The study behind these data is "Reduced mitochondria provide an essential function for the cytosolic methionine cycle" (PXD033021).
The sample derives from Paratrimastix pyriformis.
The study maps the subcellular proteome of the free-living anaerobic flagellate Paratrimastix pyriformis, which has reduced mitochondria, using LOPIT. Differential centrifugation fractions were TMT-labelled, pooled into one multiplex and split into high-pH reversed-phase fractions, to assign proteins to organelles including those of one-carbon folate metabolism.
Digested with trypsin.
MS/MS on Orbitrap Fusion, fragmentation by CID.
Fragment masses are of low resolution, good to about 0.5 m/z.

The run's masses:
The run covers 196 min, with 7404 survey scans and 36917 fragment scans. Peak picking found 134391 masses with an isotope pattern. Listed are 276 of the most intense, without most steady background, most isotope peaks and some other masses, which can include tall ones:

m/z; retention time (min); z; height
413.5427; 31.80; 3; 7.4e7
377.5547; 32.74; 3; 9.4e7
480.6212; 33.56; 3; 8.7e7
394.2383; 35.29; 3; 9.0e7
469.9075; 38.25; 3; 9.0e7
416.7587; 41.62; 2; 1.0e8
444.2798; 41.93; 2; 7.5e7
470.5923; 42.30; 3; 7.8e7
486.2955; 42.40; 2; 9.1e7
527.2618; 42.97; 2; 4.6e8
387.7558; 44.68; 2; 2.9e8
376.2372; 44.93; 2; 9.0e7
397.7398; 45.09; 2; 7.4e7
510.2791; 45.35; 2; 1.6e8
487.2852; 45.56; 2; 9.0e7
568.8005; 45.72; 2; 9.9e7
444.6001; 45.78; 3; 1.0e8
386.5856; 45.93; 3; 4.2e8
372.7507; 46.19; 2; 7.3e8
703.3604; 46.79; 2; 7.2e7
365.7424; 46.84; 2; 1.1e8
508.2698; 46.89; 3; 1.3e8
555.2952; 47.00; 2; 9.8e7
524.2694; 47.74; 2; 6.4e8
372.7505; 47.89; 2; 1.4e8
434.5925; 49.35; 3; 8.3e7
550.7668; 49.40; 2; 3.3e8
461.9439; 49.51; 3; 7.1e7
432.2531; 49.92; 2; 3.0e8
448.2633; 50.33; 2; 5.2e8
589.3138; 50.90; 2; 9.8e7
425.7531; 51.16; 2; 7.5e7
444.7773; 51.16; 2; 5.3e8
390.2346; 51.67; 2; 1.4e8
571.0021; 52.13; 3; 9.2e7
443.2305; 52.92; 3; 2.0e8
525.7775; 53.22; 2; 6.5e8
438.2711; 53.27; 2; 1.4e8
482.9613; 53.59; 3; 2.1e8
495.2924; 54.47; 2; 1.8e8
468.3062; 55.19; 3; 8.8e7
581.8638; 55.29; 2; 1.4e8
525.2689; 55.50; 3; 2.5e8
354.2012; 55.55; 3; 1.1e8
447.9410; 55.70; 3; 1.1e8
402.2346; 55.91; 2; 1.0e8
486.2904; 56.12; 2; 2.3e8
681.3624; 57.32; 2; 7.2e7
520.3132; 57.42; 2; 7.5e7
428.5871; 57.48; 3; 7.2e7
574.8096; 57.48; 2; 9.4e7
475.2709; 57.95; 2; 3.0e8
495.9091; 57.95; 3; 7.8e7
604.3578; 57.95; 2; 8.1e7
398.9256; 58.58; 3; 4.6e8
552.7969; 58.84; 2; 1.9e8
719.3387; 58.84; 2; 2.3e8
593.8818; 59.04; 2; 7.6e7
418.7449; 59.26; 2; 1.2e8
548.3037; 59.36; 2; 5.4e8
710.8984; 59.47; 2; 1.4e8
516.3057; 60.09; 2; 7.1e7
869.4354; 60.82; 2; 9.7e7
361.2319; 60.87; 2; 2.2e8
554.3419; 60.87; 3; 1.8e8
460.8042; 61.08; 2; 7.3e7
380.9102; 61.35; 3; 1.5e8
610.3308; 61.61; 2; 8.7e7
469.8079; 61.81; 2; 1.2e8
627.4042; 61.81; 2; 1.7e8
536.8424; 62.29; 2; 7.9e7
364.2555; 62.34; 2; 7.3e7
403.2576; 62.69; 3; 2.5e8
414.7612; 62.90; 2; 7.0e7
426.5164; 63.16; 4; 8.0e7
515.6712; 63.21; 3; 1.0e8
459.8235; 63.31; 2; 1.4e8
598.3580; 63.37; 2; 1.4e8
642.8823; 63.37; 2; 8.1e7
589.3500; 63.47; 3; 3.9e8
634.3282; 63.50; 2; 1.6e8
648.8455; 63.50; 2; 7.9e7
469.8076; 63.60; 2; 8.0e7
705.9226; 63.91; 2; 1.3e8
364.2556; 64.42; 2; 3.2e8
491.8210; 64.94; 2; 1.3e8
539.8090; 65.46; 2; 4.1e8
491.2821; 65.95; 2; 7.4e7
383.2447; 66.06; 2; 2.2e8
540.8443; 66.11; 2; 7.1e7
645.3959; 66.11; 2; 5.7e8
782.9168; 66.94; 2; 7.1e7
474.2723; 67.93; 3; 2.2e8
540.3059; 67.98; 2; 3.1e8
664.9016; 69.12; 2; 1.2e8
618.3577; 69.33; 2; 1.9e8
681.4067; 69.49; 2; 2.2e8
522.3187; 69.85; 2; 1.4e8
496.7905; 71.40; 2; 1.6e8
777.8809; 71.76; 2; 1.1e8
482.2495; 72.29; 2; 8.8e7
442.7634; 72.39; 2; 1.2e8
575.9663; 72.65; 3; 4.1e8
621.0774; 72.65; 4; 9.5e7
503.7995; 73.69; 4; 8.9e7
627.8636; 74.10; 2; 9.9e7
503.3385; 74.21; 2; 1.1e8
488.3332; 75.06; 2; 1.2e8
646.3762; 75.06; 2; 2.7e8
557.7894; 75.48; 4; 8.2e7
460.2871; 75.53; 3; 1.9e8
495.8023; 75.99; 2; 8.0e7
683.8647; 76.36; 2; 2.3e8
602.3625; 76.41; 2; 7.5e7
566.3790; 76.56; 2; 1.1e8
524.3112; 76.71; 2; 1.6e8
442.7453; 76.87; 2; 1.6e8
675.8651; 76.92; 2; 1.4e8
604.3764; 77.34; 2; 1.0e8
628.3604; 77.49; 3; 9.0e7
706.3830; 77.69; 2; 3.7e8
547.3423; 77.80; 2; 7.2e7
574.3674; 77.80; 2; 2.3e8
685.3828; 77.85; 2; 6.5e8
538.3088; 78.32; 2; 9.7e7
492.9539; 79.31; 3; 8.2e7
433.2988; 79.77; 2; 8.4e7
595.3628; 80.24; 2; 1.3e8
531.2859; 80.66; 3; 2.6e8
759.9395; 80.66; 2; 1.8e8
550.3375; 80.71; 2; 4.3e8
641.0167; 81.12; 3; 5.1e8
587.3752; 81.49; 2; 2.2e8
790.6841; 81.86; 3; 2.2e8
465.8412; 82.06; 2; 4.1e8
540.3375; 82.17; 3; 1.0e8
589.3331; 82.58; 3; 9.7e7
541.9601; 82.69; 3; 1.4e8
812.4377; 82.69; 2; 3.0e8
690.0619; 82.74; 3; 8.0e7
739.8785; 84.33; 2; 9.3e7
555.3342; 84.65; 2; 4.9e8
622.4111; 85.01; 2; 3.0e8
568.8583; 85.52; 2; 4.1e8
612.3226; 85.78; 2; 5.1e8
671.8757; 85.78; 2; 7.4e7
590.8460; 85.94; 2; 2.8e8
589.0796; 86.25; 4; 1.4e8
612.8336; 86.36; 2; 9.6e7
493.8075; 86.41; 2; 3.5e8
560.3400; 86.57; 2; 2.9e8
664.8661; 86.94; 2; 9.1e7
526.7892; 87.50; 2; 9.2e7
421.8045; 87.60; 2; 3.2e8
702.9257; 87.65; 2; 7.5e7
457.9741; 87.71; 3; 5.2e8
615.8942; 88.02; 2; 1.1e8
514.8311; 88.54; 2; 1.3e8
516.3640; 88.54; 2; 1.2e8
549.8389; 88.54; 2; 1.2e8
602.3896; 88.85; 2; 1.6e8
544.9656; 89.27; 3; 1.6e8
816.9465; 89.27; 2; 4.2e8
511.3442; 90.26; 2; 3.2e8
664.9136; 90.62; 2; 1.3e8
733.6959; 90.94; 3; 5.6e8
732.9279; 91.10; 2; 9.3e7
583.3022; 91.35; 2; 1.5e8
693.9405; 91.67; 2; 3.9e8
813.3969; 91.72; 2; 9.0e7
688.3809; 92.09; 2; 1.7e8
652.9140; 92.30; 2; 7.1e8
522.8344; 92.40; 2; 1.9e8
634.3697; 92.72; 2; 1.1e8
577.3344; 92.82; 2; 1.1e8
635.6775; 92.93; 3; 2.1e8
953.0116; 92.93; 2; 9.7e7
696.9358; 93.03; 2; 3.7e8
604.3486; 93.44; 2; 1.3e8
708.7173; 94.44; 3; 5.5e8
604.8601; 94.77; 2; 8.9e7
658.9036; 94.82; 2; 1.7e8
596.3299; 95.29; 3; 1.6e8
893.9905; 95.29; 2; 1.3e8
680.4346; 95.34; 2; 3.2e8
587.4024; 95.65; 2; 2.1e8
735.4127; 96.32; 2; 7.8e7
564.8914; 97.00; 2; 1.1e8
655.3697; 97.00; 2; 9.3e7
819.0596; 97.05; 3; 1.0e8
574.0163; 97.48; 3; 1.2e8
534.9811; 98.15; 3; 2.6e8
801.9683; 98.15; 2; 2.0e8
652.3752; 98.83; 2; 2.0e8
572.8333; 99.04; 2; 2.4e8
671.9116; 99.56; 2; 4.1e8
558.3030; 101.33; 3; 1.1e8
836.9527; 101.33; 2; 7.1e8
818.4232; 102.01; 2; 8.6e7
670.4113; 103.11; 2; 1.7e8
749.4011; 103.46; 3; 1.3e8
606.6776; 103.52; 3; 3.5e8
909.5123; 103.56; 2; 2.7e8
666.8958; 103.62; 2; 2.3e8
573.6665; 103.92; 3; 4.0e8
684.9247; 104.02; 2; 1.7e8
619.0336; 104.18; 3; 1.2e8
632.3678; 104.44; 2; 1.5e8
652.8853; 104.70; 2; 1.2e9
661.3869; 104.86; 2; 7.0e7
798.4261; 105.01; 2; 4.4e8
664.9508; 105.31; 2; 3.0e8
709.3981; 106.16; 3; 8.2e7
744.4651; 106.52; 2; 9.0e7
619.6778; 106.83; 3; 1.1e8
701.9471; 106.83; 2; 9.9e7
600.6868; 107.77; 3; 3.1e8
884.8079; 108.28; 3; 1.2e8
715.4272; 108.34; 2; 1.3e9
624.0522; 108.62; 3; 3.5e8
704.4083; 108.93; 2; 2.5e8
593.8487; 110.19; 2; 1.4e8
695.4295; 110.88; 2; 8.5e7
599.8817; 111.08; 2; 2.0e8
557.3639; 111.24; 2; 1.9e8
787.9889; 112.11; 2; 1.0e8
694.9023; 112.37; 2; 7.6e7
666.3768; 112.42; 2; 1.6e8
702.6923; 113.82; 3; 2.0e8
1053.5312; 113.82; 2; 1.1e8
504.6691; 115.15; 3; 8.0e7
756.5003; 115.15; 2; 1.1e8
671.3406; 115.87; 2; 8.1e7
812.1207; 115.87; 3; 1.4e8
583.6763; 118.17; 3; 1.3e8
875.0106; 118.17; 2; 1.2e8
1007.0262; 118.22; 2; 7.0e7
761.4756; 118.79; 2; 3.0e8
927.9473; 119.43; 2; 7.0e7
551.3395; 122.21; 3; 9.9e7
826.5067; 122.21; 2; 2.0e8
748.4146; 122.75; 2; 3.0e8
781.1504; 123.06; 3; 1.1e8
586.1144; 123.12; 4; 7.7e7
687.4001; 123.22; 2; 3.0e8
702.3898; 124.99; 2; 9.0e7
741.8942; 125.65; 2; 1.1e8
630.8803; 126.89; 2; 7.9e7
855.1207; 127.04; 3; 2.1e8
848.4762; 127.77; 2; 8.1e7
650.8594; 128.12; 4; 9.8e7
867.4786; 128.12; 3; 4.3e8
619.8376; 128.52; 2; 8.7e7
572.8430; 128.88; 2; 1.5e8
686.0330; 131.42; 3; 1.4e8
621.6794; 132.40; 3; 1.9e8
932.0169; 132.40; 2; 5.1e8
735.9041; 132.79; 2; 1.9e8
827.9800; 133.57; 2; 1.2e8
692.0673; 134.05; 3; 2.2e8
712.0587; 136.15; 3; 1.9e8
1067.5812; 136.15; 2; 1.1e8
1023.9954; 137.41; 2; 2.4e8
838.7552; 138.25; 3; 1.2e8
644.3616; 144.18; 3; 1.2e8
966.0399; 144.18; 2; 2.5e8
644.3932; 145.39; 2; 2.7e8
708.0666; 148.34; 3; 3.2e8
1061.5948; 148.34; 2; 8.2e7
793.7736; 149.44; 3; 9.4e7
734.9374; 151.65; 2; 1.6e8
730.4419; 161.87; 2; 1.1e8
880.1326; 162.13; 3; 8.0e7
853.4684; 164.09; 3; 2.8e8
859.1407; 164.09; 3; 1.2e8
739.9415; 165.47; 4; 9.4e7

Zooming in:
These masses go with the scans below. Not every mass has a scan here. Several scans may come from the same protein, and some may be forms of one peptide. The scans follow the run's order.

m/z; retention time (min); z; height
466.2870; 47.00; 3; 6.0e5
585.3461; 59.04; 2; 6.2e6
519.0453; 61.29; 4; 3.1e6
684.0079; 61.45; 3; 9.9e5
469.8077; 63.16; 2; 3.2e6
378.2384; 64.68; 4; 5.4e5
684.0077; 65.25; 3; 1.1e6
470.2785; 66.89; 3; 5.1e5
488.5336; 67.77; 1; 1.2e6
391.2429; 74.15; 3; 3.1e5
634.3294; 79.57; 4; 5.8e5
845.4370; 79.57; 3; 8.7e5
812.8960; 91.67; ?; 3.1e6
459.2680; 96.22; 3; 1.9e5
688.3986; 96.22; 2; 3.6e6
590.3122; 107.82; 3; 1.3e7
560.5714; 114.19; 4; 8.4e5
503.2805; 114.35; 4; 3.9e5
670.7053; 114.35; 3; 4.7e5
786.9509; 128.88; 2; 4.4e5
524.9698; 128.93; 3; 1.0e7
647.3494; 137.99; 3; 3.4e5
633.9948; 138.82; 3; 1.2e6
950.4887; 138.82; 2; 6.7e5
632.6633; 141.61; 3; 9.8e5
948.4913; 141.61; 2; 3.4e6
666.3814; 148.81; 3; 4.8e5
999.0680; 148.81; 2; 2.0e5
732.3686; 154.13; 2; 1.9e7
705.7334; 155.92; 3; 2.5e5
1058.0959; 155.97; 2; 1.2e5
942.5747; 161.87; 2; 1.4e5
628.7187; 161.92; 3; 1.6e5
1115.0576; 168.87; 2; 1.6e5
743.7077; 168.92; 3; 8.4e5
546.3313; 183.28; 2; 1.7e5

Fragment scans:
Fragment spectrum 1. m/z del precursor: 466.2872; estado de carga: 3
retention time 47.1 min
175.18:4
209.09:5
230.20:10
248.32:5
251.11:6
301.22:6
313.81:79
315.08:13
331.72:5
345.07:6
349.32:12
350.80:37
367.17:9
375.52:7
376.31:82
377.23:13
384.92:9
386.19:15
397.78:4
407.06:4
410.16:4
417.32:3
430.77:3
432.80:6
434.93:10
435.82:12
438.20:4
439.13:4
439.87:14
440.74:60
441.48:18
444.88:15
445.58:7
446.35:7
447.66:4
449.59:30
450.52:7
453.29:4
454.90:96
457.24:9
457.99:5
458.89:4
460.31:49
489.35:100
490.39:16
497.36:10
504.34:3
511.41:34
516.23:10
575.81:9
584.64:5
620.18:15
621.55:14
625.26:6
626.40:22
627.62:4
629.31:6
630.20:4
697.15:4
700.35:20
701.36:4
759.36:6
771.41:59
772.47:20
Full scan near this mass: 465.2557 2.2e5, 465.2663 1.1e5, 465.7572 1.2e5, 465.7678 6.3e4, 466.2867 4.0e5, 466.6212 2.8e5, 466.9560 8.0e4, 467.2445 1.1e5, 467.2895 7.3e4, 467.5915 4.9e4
Possible sequences:
- (tmt)-HVYAAHLK(tmt) - 99%
From: 40S ribosomal protein S19-1 (PAPYR_9405, A0ABQ8UC38)
Explained peaks: 376.31: y1, 489.35: y2, 626.40: y3, 313.81: y3^2, 349.32: y4^2, 384.92: y5^2, 516.23: y7^2, 367.17: b1, 629.31: b3, 315.08: b3^2, 700.35: b4, 350.80: b4^2, 771.41: b5, 386.19: b5^2, 454.90: b6^2, 511.41: b7^2, 438.20: a2, 460.31: prec-H2O^3, 377.23: y1 isotope, 490.39: y2 isotope, 701.36: b4 isotope, 772.47: b5 isotope

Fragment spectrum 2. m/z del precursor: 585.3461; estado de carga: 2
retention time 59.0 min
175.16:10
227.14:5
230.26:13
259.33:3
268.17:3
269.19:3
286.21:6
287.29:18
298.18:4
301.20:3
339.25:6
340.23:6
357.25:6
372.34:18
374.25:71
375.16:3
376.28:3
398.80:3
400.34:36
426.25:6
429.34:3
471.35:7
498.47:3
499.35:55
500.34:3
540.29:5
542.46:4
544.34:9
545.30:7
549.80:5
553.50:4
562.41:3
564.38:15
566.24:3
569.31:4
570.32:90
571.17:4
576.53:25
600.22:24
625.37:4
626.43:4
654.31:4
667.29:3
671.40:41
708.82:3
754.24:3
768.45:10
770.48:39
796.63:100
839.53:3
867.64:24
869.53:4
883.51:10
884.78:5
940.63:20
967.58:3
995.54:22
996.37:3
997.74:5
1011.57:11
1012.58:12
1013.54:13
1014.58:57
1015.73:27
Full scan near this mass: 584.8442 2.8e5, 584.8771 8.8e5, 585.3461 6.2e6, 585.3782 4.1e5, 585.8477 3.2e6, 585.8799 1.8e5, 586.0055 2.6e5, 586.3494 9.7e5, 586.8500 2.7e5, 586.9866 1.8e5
Possible sequences:
- (tmt)-GLVAPEAQR - 99%
From: DNA-directed RNA polymerase III subunit RPC3 (PAPYR_3445, A0ABQ8URR7)
Explained peaks: 175.16: y1, 374.25: y3, 600.22: y5, 671.40: y6, 770.48: y7, 883.51: y8, 287.29: b1, 400.34: b2, 499.35: b3, 570.32: b4, 796.63: b6, 867.64: b7, 995.54: b8, 286.21: y2-NH3, 357.25: y3-NH3, 654.31: y6-NH3, 259.33: a1, 372.34: a2, 471.35: a3, 542.46: a4, 839.53: a7, 967.58: a8, 576.53: prec-H2O^2, 375.16: y3 isotope, 500.34: b3 isotope, 571.17: b4 isotope, 996.37: b8 isotope

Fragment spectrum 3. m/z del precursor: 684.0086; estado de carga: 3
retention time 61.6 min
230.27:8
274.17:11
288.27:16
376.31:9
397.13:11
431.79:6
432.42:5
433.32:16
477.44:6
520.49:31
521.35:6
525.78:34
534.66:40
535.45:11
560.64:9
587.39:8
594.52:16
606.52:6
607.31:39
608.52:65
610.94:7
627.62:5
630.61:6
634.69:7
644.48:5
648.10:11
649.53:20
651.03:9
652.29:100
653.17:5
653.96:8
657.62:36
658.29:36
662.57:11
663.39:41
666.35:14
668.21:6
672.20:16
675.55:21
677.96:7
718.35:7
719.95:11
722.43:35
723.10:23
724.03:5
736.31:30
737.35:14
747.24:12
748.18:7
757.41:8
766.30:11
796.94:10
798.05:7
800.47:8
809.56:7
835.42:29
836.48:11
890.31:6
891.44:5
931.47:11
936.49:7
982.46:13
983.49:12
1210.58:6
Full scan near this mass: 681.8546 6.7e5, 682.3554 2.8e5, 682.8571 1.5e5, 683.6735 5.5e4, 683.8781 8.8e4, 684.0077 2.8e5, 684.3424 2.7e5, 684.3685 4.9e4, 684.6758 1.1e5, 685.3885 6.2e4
Possible sequences:
- (tmt)-NN(deam)GAC(cam)PSHFVESSGK(tmt) - 80%
- (tmt)-N(deam)NGAC(cam)PSHFVESSGK(tmt) - 15%
From: 40S ribosomal protein S19-1 (PAPYR_9405, A0ABQ8UC38)
Explained peaks under the best match: 376.31: y1, 433.32: y2, 607.31: y4, 736.31: y5, 835.42: y6, 982.46: y7, 560.64: y8^2, 652.29: y10^2, 587.39: b4, 747.24: b5, 931.47: b7, 534.66: b8^2, 608.52: b9^2, 657.62: b10^2, 722.43: b11^2, 766.30: b12^2, 809.56: b13^2, 718.35: y5-H2O, 525.78: b8-H2O^2, 800.47: b13-H2O^2, 677.96: prec-H2O^3, 737.35: y5 isotope, 748.18: b5 isotope, 836.48: y6 isotope

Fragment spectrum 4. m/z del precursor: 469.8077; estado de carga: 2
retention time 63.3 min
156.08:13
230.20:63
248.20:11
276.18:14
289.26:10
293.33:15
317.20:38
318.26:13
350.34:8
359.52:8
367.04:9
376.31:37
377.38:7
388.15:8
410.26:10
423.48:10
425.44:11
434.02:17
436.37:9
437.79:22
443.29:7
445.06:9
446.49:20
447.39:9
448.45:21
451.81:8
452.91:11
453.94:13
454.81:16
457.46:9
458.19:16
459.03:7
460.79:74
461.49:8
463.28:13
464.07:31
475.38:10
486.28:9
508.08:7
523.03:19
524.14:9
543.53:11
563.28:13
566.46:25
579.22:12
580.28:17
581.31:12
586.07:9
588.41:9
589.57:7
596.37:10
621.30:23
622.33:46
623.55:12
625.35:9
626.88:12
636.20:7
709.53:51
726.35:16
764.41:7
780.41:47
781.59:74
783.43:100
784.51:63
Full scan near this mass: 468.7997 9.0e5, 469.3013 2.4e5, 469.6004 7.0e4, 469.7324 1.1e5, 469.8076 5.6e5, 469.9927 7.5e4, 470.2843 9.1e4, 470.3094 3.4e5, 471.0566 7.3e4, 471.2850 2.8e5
Possible sequences: no peptide assigned

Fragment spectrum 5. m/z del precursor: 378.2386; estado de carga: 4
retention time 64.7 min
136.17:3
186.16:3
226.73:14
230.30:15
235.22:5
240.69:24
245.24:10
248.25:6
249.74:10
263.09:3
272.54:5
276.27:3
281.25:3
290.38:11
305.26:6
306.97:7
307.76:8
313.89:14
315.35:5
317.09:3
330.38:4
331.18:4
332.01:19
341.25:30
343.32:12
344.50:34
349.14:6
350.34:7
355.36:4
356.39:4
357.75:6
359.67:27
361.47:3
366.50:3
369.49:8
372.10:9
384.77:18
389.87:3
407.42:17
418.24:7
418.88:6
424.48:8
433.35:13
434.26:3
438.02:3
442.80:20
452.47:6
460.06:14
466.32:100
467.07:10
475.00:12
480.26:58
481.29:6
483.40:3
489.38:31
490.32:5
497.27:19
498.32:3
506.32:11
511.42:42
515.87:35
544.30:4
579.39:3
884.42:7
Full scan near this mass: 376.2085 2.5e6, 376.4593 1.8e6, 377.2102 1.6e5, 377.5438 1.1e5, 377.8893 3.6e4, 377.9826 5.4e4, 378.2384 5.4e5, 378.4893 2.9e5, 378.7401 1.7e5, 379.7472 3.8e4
Relative to scan 1, this peptide measures about 113.09 Da heavier. Shared peaks include scan 1's y2, y3^2, y5^2 and y7^2. Moved by the same mass, divided by the ion's charge: scan 1's b1 to 480.26 (b2 here), b3^2 to 372.10 (b4^2 here), b4^2 to 407.42 (b5^2 here), b5 to 884.42 (b6 here), b5^2 to 442.80 (b6^2 here).
Possible sequences:
- (tmt)-IHVYAAHLK(tmt) - 99%
From: 40S ribosomal protein S19-1 (PAPYR_9405, A0ABQ8UC38)
Explained peaks: 489.38: y2, 245.24: y2^2, 313.89: y3^2, 384.77: y5^2, 466.32: y6^2, 515.87: y7^2, 344.50: y7^3, 343.32: b1, 480.26: b2, 240.69: b2^2, 579.39: b3, 290.38: b3^2, 372.10: b4^2, 407.42: b5^2, 884.42: b6, 442.80: b6^2, 511.42: b7^2, 341.25: b7^3, 315.35: a1, 136.17: Y immonium, 481.29: b2 isotope, 490.32: y2 isotope

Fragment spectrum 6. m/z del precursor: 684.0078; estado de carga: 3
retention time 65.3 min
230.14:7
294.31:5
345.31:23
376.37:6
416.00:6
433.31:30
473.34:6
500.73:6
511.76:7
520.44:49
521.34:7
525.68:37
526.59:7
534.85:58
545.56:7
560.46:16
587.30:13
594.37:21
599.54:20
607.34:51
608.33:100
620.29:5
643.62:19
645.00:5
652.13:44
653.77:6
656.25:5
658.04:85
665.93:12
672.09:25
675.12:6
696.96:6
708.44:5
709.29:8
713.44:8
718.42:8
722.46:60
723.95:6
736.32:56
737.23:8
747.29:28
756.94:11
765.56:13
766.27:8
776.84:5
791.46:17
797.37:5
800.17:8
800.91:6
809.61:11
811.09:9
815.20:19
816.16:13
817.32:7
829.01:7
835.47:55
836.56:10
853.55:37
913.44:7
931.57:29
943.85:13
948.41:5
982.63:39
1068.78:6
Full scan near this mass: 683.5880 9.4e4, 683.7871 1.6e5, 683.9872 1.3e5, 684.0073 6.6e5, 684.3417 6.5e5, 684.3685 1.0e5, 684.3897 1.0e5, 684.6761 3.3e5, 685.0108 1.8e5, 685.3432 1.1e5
Possible sequences:
- (tmt)-N(deam)NGAC(cam)PSHFVESSGK(tmt) - 65%
- (tmt)-NN(deam)GAC(cam)PSHFVESSGK(tmt) - 35%
From: 40S ribosomal protein S19-1 (PAPYR_9405, A0ABQ8UC38)
Explained peaks under the best match: 376.37: y1, 433.31: y2, 520.44: y3, 607.34: y4, 736.32: y5, 835.47: y6, 982.63: y7, 560.46: y8^2, 652.13: y10^2, 853.55: y14^2, 345.31: b1, 587.30: b4, 747.29: b5, 931.57: b7, 534.85: b8^2, 608.33: b9^2, 658.04: b10^2, 722.46: b11^2, 809.61: b13^2, 718.42: y5-H2O, 913.44: b7-H2O, 599.54: b9-H2O^2, 756.94: b12-H2O^2, 521.34: y3 isotope, 737.23: y5 isotope, 836.56: y6 isotope

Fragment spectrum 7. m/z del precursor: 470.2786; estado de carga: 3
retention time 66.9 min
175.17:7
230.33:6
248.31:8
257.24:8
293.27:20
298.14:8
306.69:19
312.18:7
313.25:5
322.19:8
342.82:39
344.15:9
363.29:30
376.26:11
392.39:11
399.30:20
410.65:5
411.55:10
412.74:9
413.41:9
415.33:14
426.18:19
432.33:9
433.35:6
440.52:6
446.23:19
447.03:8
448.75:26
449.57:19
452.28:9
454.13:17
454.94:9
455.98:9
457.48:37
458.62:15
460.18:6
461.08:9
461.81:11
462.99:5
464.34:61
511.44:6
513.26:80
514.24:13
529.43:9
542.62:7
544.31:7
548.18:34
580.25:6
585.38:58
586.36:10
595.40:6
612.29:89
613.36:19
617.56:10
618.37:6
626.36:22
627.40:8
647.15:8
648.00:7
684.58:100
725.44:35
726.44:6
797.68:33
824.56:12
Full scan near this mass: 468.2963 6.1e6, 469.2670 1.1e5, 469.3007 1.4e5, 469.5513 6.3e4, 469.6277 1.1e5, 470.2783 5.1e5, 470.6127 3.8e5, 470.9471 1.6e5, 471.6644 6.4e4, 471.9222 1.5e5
Possible sequences:
- (tmt)-NLQVLVSNHR - 99%
From: Ancient ubiquitous protein 1 (PAPYR_10514, A0ABQ8U8M9)
Explained peaks: 175.17: y1, 312.18: y2, 426.18: y3, 513.26: y4, 257.24: y4^2, 612.29: y5, 306.69: y5^2, 725.44: y6, 363.29: y6^2, 824.56: y7, 344.15: b1, 457.48: b2, 585.38: b3, 684.58: b4, 797.68: b5, 399.30: b5^2, 448.75: b6^2, 464.34: prec-H2O^3, 458.62: b2 isotope, 514.24: y4 isotope, 586.36: b3 isotope, 613.36: y5 isotope, 726.44: y6 isotope

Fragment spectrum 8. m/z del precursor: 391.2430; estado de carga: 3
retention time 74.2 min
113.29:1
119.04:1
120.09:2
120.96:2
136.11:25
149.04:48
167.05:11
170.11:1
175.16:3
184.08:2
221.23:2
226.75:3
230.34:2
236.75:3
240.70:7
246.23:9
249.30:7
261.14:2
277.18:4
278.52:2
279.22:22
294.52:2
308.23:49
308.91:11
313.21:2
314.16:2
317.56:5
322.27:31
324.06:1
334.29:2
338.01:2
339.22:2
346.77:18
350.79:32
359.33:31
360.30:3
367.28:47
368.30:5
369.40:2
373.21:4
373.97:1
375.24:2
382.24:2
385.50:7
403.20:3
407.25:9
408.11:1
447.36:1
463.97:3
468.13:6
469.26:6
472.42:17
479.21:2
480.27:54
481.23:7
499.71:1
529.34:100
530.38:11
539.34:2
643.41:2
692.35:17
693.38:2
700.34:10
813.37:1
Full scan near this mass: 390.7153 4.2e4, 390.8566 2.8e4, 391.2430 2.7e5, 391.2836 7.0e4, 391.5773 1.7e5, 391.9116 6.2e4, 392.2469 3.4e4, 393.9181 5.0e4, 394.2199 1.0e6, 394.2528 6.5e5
Possible sequences:
- (tmt)-HLYGLLAR - 99%
From: DNA-directed RNA polymerase III subunit RPC3 (PAPYR_3445, A0ABQ8URR7)
Explained peaks: 175.16: y1, 246.23: y2, 359.33: y3, 472.42: y4, 236.75: y4^2, 529.34: y5, 692.35: y6, 346.77: y6^2, 403.20: y7^2, 367.28: b1, 480.27: b2, 240.70: b2^2, 322.27: b3^2, 700.34: b4, 350.79: b4^2, 407.25: b5^2, 463.97: b6^2, 339.22: a1, 385.50: prec-H2O^3, 136.11: Y immonium, 360.30: y3 isotope, 368.30: b1 isotope, 481.23: b2 isotope, 530.38: y5 isotope, 693.38: y6 isotope

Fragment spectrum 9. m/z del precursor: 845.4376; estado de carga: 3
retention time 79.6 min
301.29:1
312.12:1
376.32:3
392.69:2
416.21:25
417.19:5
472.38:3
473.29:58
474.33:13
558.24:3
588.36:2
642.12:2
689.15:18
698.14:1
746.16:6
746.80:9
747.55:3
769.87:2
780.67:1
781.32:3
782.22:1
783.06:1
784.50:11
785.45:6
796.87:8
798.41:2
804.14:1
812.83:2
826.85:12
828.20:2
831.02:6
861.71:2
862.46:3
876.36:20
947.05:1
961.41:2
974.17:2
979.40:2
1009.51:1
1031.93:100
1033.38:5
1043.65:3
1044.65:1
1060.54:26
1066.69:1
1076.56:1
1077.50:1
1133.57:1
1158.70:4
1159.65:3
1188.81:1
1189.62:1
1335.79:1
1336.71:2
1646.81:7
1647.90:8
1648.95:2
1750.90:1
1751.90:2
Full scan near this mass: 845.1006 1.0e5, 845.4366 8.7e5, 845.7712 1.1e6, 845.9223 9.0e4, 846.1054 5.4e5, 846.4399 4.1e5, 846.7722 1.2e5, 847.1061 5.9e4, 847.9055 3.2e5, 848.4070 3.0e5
Possible sequences:
- (tmt)-ADPERPTPPADDC(cam)VPVDPK(tmt) - 99%
From: Palmitoyltransferase (PAPYR_815, A0ABQ8UUJ4)
Explained peaks: 376.32: y1, 473.29: y2, 588.36: y3, 784.50: y5, 392.69: y5^2, 1043.65: y7, 1158.70: y8, 1060.54: y17^2, 416.21: b2, 798.41: b5, 689.15: b11^2, 746.80: b12^2, 826.85: b13^2, 1750.90: b14, 876.36: b14^2, 974.17: b16^2, 1031.93: b17^2, 417.19: b2 isotope, 474.33: y2 isotope, 785.45: y5 isotope, 1044.65: y7 isotope, 1159.65: y8 isotope, 1751.90: b14 isotope

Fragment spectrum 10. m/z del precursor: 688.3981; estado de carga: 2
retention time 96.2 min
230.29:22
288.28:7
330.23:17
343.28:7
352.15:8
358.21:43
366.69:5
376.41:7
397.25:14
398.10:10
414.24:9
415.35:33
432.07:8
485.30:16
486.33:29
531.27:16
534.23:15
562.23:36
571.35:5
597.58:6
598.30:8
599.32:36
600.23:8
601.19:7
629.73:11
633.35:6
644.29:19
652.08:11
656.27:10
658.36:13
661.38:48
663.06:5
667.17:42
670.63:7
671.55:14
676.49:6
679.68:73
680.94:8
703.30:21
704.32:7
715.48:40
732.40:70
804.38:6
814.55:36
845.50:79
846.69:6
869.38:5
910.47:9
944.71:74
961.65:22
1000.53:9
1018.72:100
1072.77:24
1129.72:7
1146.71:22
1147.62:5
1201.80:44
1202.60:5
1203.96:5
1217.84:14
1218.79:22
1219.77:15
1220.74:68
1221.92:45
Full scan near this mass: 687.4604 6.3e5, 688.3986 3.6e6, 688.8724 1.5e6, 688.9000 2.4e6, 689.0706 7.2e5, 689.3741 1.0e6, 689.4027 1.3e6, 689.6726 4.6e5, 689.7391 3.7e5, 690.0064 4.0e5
Possible sequences:
- (tmt)-QGFVALVQER - 99%
From: DNA-directed RNA polymerase III subunit RPC3 (PAPYR_3445, A0ABQ8URR7)
Explained peaks: 432.07: y3, 531.27: y4, 715.48: y6, 814.55: y7, 961.65: y8, 1018.72: y9, 358.21: b1, 415.35: b2, 562.23: b3, 661.38: b4, 732.40: b5, 845.50: b6, 944.71: b7, 1072.77: b8, 1201.80: b9, 414.24: y3-H2O, 1000.53: y9-H2O, 397.25: b2-H2O, 330.23: a1, 534.23: a3, 633.35: a4, 644.29: y5 or b4-NH3, 679.68: prec-H2O^2, 846.69: b6 isotope

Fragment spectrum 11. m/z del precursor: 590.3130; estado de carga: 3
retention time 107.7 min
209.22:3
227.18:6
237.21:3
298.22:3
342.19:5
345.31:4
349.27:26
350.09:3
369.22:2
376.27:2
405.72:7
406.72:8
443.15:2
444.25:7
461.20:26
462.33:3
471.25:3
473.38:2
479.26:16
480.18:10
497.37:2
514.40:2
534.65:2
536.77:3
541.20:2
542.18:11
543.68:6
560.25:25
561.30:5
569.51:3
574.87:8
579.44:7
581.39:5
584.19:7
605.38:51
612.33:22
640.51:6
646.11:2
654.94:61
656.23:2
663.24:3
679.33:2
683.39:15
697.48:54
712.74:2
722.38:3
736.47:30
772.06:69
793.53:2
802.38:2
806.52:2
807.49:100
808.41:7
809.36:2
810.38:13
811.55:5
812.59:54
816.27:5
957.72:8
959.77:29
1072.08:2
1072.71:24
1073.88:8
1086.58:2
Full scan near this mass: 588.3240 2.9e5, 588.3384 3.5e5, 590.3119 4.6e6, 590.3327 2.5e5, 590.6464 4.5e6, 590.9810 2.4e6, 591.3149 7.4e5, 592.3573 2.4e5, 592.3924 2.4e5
Possible sequences:
- (tmt)-DVPAAEFIHVYAAH - 99%
From: 40S ribosomal protein S19-1 (PAPYR_9405, A0ABQ8UC38)
Explained peaks: 227.18: y2, 298.22: y3, 461.20: y4, 560.25: y5, 697.48: y6, 349.27: y6^2, 810.38: y7, 405.72: y7^2, 479.26: y8^2, 1086.58: y9, 543.68: y9^2, 579.44: y10^2, 663.24: y12^2, 345.31: b1, 444.25: b2, 612.33: b4, 683.39: b5, 812.59: b6, 406.72: b6^2, 1072.71: b8, 536.77: b8^2, 605.38: b9^2, 654.94: b10^2, 736.47: b11^2, 772.06: b12^2, 807.49: b13^2, 542.18: y5-H2O, 471.25: b7-H2O^2, 462.33: y4 isotope, 561.30: y5 isotope, 811.55: y7 isotope, 1073.88: b8 isotope

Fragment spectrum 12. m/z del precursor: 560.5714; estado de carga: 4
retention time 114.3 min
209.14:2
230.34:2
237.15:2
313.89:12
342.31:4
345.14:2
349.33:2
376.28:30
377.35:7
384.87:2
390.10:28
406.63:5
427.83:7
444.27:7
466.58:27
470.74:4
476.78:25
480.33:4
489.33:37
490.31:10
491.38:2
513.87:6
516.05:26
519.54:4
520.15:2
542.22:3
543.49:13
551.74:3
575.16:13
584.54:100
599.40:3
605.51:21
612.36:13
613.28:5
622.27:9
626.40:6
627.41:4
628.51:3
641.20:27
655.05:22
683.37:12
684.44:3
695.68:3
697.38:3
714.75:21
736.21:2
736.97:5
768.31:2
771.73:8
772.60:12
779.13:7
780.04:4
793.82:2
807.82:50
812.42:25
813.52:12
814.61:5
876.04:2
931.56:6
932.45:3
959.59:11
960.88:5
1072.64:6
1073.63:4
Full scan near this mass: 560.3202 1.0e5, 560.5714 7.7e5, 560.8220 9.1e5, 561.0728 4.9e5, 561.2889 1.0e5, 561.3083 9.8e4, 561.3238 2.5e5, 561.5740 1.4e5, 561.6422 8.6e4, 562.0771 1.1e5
Against scan 11, the neutral mass is about 470.34 Da heavier. Recurring here: scan 11's b4, b5, b6, b8, b9^2, b10^2, b12^2 and b13^2. Shifted by that mass, divided by the ion's charge: that scan's y2 to 697.38 (y4 here), y4 to 931.56 (y6 here), y6^2 to 584.54 (y8^2 here), y7^2 to 641.20 (y9^2 here), y8^2 to 714.75 (y10^2 here).
Possible sequences:
- (tmt)-DVPAAEFIHVYAAHLK(tmt) - 99%
From: 40S ribosomal protein S19-1 (PAPYR_9405, A0ABQ8UC38)
Explained peaks: 376.28: y1, 489.33: y2, 626.40: y3, 313.89: y3^2, 697.38: y4, 349.33: y4^2, 931.56: y6, 466.58: y6^2, 516.05: y7^2, 584.54: y8^2, 390.10: y8^3, 641.20: y9^2, 714.75: y10^2, 476.78: y10^3, 779.13: y11^2, 543.49: y12^3, 345.14: b1, 444.27: b2, 612.36: b4, 683.37: b5, 812.42: b6, 959.59: b7, 1072.64: b8, 605.51: b9^2, 655.05: b10^2, 771.73: b12^2, 807.82: b13^2, 876.04: b14^2, 622.27: b15^3, 377.35: y1 isotope, 490.31: y2 isotope, 613.28: b4 isotope, 684.44: b5 isotope, 813.52: b6 isotope, 1073.63: b8 isotope

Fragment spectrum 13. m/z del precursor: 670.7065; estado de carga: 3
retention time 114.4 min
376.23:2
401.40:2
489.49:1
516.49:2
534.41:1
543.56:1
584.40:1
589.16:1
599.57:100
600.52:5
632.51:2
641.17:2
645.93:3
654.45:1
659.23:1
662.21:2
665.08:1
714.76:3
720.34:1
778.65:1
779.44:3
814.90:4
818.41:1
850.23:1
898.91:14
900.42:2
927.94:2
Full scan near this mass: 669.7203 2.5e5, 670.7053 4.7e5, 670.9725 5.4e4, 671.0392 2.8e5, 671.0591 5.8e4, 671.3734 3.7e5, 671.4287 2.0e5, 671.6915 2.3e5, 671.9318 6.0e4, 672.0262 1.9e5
Against scan 12, the neutral mass is about 229.16 Da lighter. The peaks in common include scan 12's y9^2, y10^2 and y11^2.
Possible sequences:
- DVPAAEFIHVYAAHLK(tmt) - 99%
From: 40S ribosomal protein S19-1 (PAPYR_9405, A0ABQ8UC38)
Explained peaks: 641.17: y9^2, 714.76: y10^2, 779.44: y11^2, 814.90: y12^2, 898.91: y14^2, 599.57: y14^3

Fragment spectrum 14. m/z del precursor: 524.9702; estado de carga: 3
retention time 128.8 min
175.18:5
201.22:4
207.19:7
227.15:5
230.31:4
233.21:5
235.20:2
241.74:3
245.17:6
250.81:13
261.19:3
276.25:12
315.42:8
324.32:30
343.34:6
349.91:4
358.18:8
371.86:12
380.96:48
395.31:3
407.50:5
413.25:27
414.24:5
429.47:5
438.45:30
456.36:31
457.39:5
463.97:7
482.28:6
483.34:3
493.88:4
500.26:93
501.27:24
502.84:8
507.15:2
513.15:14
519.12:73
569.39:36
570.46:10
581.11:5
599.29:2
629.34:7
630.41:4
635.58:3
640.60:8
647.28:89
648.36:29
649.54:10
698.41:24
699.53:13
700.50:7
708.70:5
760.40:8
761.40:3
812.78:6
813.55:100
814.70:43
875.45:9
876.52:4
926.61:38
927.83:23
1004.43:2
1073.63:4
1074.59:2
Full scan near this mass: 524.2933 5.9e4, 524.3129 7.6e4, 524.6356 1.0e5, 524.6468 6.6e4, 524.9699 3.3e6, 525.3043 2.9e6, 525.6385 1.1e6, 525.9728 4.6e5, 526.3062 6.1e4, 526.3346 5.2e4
Possible sequences:
- (tmt)-LILEDLFSHTR - 99%
From: Ancient ubiquitous protein 1 (PAPYR_10514, A0ABQ8U8M9)
Explained peaks: 175.18: y1, 276.25: y2, 413.25: y3, 207.19: y3^2, 500.26: y4, 250.81: y4^2, 647.28: y5, 324.32: y5^2, 760.40: y6, 380.96: y6^2, 875.45: y7, 438.45: y7^2, 1004.43: y8, 502.84: y8^2, 343.34: b1, 456.36: b2, 569.39: b3, 698.41: b4, 813.55: b5, 926.61: b6, 463.97: b6^2, 1073.63: b7, 395.31: y3-H2O, 482.28: y4-H2O, 629.34: y5-H2O, 371.86: y6-H2O^2, 640.60: b9-H2O^2, 519.12: prec-H2O^3, 414.24: y3 isotope, 457.39: b2 isotope, 501.27: y4 isotope, 570.46: b3 isotope, 648.36: y5 isotope, 699.53: b4 isotope, 761.40: y6 isotope, 814.70: b5 isotope, 876.52: y7 isotope, 1074.59: b7 isotope

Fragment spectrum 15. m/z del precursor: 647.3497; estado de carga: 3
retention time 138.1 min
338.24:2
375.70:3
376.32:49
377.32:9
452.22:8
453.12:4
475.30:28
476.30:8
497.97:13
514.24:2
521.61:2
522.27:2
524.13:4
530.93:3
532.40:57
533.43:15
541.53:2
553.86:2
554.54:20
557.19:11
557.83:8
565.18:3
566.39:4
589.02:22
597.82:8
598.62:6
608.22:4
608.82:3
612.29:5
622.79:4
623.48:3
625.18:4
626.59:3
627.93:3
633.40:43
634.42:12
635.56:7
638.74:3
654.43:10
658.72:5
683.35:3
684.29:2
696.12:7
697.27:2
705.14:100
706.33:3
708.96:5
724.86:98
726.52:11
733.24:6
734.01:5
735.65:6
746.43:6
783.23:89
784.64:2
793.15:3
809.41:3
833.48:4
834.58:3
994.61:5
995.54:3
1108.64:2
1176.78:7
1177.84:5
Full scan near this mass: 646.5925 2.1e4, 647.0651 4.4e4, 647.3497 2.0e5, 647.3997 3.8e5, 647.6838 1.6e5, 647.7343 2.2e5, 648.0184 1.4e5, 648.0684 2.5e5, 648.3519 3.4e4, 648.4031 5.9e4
Possible sequences:
- (tmt)-ETFPAAITALATADYR - 90%
From: Bardet-Biedl syndrome 2 protein (PAPYR_3227, A0ABQ8UN31)
Explained peaks: 338.24: y2, 524.13: y4, 625.18: y5, 809.41: y7, 557.19: b9-H2O^2

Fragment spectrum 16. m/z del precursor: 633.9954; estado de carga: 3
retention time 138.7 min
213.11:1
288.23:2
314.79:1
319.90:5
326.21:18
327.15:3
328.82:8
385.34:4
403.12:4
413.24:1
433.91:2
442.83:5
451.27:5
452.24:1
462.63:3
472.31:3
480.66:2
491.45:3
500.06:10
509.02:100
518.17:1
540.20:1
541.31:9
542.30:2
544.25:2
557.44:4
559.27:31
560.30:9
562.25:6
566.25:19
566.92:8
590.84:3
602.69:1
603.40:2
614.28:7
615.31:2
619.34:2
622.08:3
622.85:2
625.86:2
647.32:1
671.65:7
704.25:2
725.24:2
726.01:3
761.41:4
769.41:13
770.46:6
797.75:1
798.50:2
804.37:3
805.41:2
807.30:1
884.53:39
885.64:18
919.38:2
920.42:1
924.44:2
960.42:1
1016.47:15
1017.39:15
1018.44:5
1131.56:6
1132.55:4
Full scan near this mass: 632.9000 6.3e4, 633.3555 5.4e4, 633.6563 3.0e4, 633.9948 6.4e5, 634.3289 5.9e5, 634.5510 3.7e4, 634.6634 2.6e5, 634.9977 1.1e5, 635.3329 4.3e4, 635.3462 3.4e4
Possible sequences:
- (tmt)-ELSPLDPDW(kyn)YYIR - 90%
From: 40S ribosomal protein S19-1 (PAPYR_9405, A0ABQ8UC38)
Explained peaks: 451.27: y3, 614.28: y4, 804.37: y5, 919.38: y6, 1016.47: y7, 509.02: y7^2, 1131.56: y8, 566.25: y8^2, 472.31: b2, 559.27: b3, 769.41: b5, 884.53: b6, 442.83: b6^2, 491.45: b7^2, 541.31: b3-H2O, 433.91: b6-H2O^2, 500.06: y7-H2O^2 or y7-NH3^2, 452.24: y3 isotope, 542.30: b3-H2O isotope, 560.30: b3 isotope, 615.31: y4 isotope, 770.46: b5 isotope, 805.41: y5 isotope, 885.64: b6 isotope, 920.42: y6 isotope, 1132.55: y8 isotope

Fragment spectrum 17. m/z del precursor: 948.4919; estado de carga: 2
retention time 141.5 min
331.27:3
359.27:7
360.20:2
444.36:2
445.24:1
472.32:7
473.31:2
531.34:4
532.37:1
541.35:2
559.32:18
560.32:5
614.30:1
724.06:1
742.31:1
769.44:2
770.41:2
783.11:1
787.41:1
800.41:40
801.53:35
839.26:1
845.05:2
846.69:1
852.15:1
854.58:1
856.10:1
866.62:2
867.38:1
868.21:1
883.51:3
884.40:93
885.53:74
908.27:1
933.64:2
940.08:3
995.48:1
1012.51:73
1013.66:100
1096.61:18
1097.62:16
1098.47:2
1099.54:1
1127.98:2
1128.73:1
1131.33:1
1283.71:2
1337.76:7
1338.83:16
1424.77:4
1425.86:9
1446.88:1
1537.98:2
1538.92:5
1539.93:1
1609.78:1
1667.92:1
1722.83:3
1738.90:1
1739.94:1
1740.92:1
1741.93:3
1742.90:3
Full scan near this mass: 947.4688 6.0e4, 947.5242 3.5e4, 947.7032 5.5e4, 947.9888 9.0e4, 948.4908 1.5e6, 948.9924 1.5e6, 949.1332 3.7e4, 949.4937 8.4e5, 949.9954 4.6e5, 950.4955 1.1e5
Relative to scan 16, the neutral mass is about 4.00 Da lighter. Shared peaks include scan 16's b2, b3, b5 and b6. Shifted by that mass: that scan's y5 to 800.41, y7 to 1012.51.
Possible sequences:
- (tmt)-ELSPLDPDWYYIR - 99%
From: 40S ribosomal protein S19-1 (PAPYR_9405, A0ABQ8UC38)
Explained peaks: 800.41: y5, 1012.51: y7, 1337.76: y10, 1424.77: y11, 1537.98: y12, 359.27: b1, 472.32: b2, 559.32: b3, 769.44: b5, 884.40: b6, 1096.61: b8, 866.62: b6-H2O, 331.27: a1, 444.36: a2, 531.34: a3, 360.20: b1 isotope, 473.31: b2 isotope, 560.32: b3 isotope

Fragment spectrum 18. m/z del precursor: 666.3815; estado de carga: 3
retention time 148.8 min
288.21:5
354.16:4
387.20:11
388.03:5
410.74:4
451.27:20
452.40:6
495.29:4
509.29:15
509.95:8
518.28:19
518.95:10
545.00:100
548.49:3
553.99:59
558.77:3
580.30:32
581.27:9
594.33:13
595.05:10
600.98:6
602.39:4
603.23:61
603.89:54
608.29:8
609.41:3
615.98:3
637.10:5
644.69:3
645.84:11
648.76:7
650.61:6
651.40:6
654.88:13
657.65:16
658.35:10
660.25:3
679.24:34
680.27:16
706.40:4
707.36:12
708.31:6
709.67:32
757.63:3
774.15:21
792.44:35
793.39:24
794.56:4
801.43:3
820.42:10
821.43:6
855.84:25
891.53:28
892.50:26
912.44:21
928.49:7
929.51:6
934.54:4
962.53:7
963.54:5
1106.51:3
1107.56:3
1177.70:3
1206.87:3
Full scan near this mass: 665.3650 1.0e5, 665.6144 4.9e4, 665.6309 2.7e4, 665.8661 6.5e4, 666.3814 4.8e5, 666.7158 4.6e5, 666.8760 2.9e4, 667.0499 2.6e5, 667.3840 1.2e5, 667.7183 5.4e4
Possible sequences:
- (tmt)-TNYVINTAVIVEYLR - 99%
From: DNA-directed RNA polymerase III subunit RPC3 (PAPYR_3445, A0ABQ8URR7)
Explained peaks: 288.21: y2, 451.27: y3, 580.30: y4, 679.24: y5, 792.44: y6, 891.53: y7, 962.53: y8, 1177.70: y10, 645.84: y11^2, 608.29: b3, 707.36: b4, 820.42: b5, 934.54: b6, 518.28: b7^2, 1106.51: b8, 553.99: b8^2, 603.23: b9^2, 709.67: b11^2, 774.15: b12^2, 855.84: b13^2, 912.44: b14^2, 509.29: b7-H2O^2, 545.00: b8-H2O^2, 594.33: b9-H2O^2, 452.40: y3 isotope, 581.27: y4 isotope, 609.41: b3 isotope, 680.27: y5 isotope, 708.31: b4 isotope, 821.43: b5 isotope, 963.54: y8 isotope

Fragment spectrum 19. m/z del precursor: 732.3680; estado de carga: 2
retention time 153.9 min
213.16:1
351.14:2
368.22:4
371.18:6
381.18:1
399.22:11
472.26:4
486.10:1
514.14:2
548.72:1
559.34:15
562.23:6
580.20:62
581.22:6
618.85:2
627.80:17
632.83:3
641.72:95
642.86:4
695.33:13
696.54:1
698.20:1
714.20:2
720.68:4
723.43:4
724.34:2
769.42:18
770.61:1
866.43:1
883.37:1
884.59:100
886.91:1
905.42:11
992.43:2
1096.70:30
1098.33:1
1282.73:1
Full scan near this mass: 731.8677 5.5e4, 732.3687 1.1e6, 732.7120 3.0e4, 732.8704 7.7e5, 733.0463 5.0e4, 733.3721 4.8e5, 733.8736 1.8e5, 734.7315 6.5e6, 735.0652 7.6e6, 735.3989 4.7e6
Relative to scan 17, this peptide measures about 432.25 Da lighter. The peaks in common include that scan's b2, b3, b5, b6 and b8. Moved by the same mass: scan 17's y5 to 368.22 (y2 here), y7 to 580.20 (y4 here), y10 to 905.42 (y7 here), y11 to 992.43 (y8 here).
Possible sequences:
- (tmt)-ELSPLDPDWY - 99%
From: 40S ribosomal protein S19-1 (PAPYR_9405, A0ABQ8UC38)
Explained peaks: 368.22: y2, 580.20: y4, 695.33: y5, 905.42: y7, 992.43: y8, 472.26: b2, 559.34: b3, 769.42: b5, 884.59: b6, 1096.70: b8, 1282.73: b9, 351.14: y2-NH3, 562.23: y4-H2O, 723.43: prec-H2O^2, 581.22: y4 isotope, 770.61: b5 isotope

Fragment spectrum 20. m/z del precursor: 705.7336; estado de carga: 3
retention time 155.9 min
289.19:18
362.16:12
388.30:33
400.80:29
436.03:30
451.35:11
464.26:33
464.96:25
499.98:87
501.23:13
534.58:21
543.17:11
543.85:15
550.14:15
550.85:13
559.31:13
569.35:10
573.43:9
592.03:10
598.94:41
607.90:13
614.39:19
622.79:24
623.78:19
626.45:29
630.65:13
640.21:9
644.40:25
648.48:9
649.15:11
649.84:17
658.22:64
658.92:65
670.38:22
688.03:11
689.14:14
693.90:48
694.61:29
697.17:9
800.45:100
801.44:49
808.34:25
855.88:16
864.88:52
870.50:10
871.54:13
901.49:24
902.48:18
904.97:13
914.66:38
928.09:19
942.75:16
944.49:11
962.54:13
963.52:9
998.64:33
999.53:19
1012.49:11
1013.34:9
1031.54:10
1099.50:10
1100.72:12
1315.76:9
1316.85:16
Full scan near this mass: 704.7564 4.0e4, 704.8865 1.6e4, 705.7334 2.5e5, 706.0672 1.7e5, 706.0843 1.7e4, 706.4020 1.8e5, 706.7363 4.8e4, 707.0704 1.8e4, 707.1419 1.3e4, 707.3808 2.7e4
Possible sequences:
- (tmt)-ILLGPFGASETPMAIVGGR - 99%
From: Bardet-Biedl syndrome 2 protein (PAPYR_3227, A0ABQ8UN31)
Explained peaks: 289.19: y3, 388.30: y4, 800.45: y8, 400.80: y8^2, 901.49: y9, 451.35: y9^2, 559.31: y11^2, 697.17: y14^2, 569.35: b3, 626.45: b4, 870.50: b6, 436.03: b6^2, 464.26: b7^2, 998.64: b8, 499.98: b8^2, 607.90: b10^2, 1315.76: b11, 658.22: b11^2, 864.88: b15^2, 942.75: b17^2, 1012.49: y10-H2O, 688.03: y14-H2O^2, 534.58: b9-H2O^2, 598.94: b10-H2O^2, 904.97: b16-H2O^2, 801.44: y8 isotope, 999.53: b8 isotope, 1013.34: y10-H2O isotope

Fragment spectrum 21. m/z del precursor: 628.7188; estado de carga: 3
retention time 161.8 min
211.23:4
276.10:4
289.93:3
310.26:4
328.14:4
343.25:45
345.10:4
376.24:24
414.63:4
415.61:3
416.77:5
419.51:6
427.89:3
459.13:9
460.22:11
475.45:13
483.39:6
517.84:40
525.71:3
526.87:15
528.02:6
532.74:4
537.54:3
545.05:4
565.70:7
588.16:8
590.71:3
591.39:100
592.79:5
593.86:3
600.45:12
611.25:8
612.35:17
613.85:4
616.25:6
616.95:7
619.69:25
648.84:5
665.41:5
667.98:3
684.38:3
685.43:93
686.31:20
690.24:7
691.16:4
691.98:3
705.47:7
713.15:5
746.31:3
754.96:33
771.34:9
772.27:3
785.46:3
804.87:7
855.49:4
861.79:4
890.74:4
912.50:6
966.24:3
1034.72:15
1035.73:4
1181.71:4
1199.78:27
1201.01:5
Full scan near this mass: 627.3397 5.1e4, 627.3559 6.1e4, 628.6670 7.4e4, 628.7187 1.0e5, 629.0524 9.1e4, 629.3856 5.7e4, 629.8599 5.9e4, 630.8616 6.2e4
Possible sequences:
- (tmt)-SILFFQSFPLVK(tmt) - 99%
From: GED domain-containing protein (PAPYR_2511, A0ABQ8UPG4)
Explained peaks: 376.24: y1, 475.45: y2, 588.16: y3, 685.43: y4, 343.25: y4^2, 460.22: y6^2, 483.39: b6^2, 526.87: b7^2, 1199.78: b8, 600.45: b8^2, 648.84: b9^2, 705.47: b10^2, 754.96: b11^2, 517.84: b7-H2O^2, 591.39: b8-H2O^2, 686.31: y4 isotope

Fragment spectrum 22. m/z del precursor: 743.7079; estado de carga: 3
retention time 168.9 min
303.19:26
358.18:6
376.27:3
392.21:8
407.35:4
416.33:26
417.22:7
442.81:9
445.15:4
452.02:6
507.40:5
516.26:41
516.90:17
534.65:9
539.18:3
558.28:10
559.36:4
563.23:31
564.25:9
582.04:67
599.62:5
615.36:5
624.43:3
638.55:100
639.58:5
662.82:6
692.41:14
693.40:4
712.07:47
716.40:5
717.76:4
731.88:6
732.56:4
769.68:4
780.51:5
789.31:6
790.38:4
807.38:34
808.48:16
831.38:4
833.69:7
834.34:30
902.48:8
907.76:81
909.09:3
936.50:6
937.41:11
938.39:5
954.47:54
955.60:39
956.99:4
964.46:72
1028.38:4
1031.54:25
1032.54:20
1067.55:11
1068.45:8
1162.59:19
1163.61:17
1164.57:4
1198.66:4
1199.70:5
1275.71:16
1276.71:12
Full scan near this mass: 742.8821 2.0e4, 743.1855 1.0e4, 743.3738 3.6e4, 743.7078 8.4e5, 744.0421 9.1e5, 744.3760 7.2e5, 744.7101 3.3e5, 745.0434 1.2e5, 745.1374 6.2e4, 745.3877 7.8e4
Possible sequences:
- (tmt)-QSLGESAEMIFDEFLQR - 99%
From: DNA-directed RNA polymerase III subunit RPC3 (PAPYR_3445, A0ABQ8URR7)
Explained peaks: 303.19: y2, 416.33: y3, 563.23: y4, 692.41: y5, 807.38: y6, 954.47: y7, 1067.55: y8, 534.65: y8^2, 1198.66: y9, 358.18: b1, 445.15: b2, 558.28: b3, 615.36: b4, 831.38: b6, 902.48: b7, 1031.54: b8, 516.26: b8^2, 1162.59: b9, 582.04: b9^2, 1275.71: b10, 638.55: b10^2, 712.07: b11^2, 834.34: b13^2, 907.76: b14^2, 964.46: b15^2, 789.31: y6-H2O, 937.41: y7-NH3, 507.40: b8-H2O^2, 716.40: a5, 559.36: b3 isotope, 564.25: y4 isotope, 693.40: y5 isotope, 808.48: y6 isotope, 938.39: y7-NH3 isotope, 955.60: y7 isotope, 1032.54: b8 isotope, 1068.45: y8 isotope, 1163.61: b9 isotope, 1276.71: b10 isotope

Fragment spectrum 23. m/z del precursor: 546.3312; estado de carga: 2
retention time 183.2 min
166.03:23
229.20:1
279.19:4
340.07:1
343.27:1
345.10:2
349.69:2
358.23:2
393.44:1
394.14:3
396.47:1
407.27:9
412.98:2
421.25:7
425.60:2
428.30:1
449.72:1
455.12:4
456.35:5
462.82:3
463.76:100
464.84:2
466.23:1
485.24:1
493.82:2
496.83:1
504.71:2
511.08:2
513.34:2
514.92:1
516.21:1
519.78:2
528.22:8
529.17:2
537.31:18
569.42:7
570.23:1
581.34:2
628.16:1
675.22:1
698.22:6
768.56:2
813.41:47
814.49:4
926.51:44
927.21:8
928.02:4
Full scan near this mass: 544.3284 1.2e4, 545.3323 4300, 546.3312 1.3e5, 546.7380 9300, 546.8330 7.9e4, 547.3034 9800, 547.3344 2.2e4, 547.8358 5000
Relative to scan 14, this peptide measures about 481.24 Da lighter. Shared peaks include that scan's b2, b3, b5 and b6. Moved by the same mass: that scan's y5 to 166.03 (y1 here), y6 to 279.19 (y2 here), y7 to 394.14 (y3 here).
Possible sequences:
- (tmt)-LILEDLF - 99%
From: Ancient ubiquitous protein 1 (PAPYR_10514, A0ABQ8U8M9)
Explained peaks: 166.03: y1, 279.19: y2, 394.14: y3, 456.35: b2, 569.42: b3, 813.41: b5, 926.51: b6, 537.31: prec-H2O^2, 570.23: b3 isotope, 814.49: b5 isotope

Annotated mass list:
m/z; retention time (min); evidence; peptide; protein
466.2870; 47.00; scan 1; (tmt)-HVYAAHLK(tmt); 40S ribosomal protein S19-1 (A0ABQ8UC38)
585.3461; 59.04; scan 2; (tmt)-GLVAPEAQR; DNA-directed RNA polymerase III subunit RPC3 (A0ABQ8URR7)
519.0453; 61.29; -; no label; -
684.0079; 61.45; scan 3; (tmt)-NN(deam)GAC(cam)PSHFVESSGK(tmt) (site uncertain); 40S ribosomal protein S19-1 (A0ABQ8UC38)
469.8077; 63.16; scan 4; no label; -
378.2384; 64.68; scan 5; (tmt)-IHVYAAHLK(tmt); 40S ribosomal protein S19-1 (A0ABQ8UC38)
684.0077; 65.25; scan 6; (tmt)-N(deam)NGAC(cam)PSHFVESSGK(tmt) (site uncertain); 40S ribosomal protein S19-1 (A0ABQ8UC38)
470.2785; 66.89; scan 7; (tmt)-NLQVLVSNHR; Ancient ubiquitous protein 1 (A0ABQ8U8M9)
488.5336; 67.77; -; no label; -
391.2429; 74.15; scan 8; (tmt)-HLYGLLAR; DNA-directed RNA polymerase III subunit RPC3 (A0ABQ8URR7)
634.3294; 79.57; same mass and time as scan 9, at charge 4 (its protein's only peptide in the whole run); (tmt)-ADPERPTPPADDC(cam)VPVDPK(tmt); Palmitoyltransferase (A0ABQ8UUJ4) (rests on one peptide)
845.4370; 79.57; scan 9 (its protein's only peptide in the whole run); (tmt)-ADPERPTPPADDC(cam)VPVDPK(tmt); Palmitoyltransferase (A0ABQ8UUJ4) (rests on one peptide)
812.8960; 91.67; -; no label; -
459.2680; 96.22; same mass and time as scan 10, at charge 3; (tmt)-QGFVALVQER; DNA-directed RNA polymerase III subunit RPC3 (A0ABQ8URR7)
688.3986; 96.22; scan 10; (tmt)-QGFVALVQER; DNA-directed RNA polymerase III subunit RPC3 (A0ABQ8URR7)
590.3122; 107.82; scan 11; (tmt)-DVPAAEFIHVYAAH; 40S ribosomal protein S19-1 (A0ABQ8UC38)
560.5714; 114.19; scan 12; (tmt)-DVPAAEFIHVYAAHLK(tmt); 40S ribosomal protein S19-1 (A0ABQ8UC38)
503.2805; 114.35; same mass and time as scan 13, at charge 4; DVPAAEFIHVYAAHLK(tmt); 40S ribosomal protein S19-1 (A0ABQ8UC38)
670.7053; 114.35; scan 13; DVPAAEFIHVYAAHLK(tmt); 40S ribosomal protein S19-1 (A0ABQ8UC38)
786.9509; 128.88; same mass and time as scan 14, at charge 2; (tmt)-LILEDLFSHTR; Ancient ubiquitous protein 1 (A0ABQ8U8M9)
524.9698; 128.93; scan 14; (tmt)-LILEDLFSHTR; Ancient ubiquitous protein 1 (A0ABQ8U8M9)
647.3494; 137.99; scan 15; (tmt)-ETFPAAITALATADYR; Bardet-Biedl syndrome 2 protein (A0ABQ8UN31)
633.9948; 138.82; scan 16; (tmt)-ELSPLDPDW(kyn)YYIR; 40S ribosomal protein S19-1 (A0ABQ8UC38)
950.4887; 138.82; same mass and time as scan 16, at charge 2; (tmt)-ELSPLDPDW(kyn)YYIR; 40S ribosomal protein S19-1 (A0ABQ8UC38)
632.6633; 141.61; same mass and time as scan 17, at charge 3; (tmt)-ELSPLDPDWYYIR; 40S ribosomal protein S19-1 (A0ABQ8UC38)
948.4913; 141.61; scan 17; (tmt)-ELSPLDPDWYYIR; 40S ribosomal protein S19-1 (A0ABQ8UC38)
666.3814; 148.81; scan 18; (tmt)-TNYVINTAVIVEYLR; DNA-directed RNA polymerase III subunit RPC3 (A0ABQ8URR7)
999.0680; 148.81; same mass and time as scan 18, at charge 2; (tmt)-TNYVINTAVIVEYLR; DNA-directed RNA polymerase III subunit RPC3 (A0ABQ8URR7)
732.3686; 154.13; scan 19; (tmt)-ELSPLDPDWY; 40S ribosomal protein S19-1 (A0ABQ8UC38)
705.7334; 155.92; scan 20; (tmt)-ILLGPFGASETPMAIVGGR; Bardet-Biedl syndrome 2 protein (A0ABQ8UN31)
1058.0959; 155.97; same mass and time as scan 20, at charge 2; (tmt)-ILLGPFGASETPMAIVGGR; Bardet-Biedl syndrome 2 protein (A0ABQ8UN31)
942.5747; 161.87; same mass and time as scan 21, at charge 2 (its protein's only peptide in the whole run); (tmt)-SILFFQSFPLVK(tmt); GED domain-containing protein (A0ABQ8UPG4) (rests on one peptide)
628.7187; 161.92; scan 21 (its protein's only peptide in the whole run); (tmt)-SILFFQSFPLVK(tmt); GED domain-containing protein (A0ABQ8UPG4) (rests on one peptide)
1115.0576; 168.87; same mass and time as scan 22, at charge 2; (tmt)-QSLGESAEMIFDEFLQR; DNA-directed RNA polymerase III subunit RPC3 (A0ABQ8URR7)
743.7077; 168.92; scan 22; (tmt)-QSLGESAEMIFDEFLQR; DNA-directed RNA polymerase III subunit RPC3 (A0ABQ8URR7)
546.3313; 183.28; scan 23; (tmt)-LILEDLF; Ancient ubiquitous protein 1 (A0ABQ8U8M9)

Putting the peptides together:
- Scans 1, 3, 5, 6, 11, 12, 13, 16, 17 and 19: 7 peptides of 40S ribosomal protein S19-1 (PAPYR_9405, A0ABQ8UC38). These scans cover residues 18-33, 54-66 and 94-108 of its 182 residues.
- Scans 2, 8, 10, 18 and 22: 5 peptides of DNA-directed RNA polymerase III subunit RPC3 (PAPYR_3445, A0ABQ8URR7). These scans cover residues 100-116, 137-145, 153-162, 407-421 and 469-476 of its 565 residues.
- Scans 7, 14 and 23: 3 peptides of Ancient ubiquitous protein 1 (PAPYR_10514, A0ABQ8U8M9). These scans cover residues 15-25 and 98-107 of its 350 residues.
- Scans 15 and 20: 2 peptides of Bardet-Biedl syndrome 2 protein (PAPYR_3227, A0ABQ8UN31). These scans cover residues 127-145 and 309-324 of its 742 residues.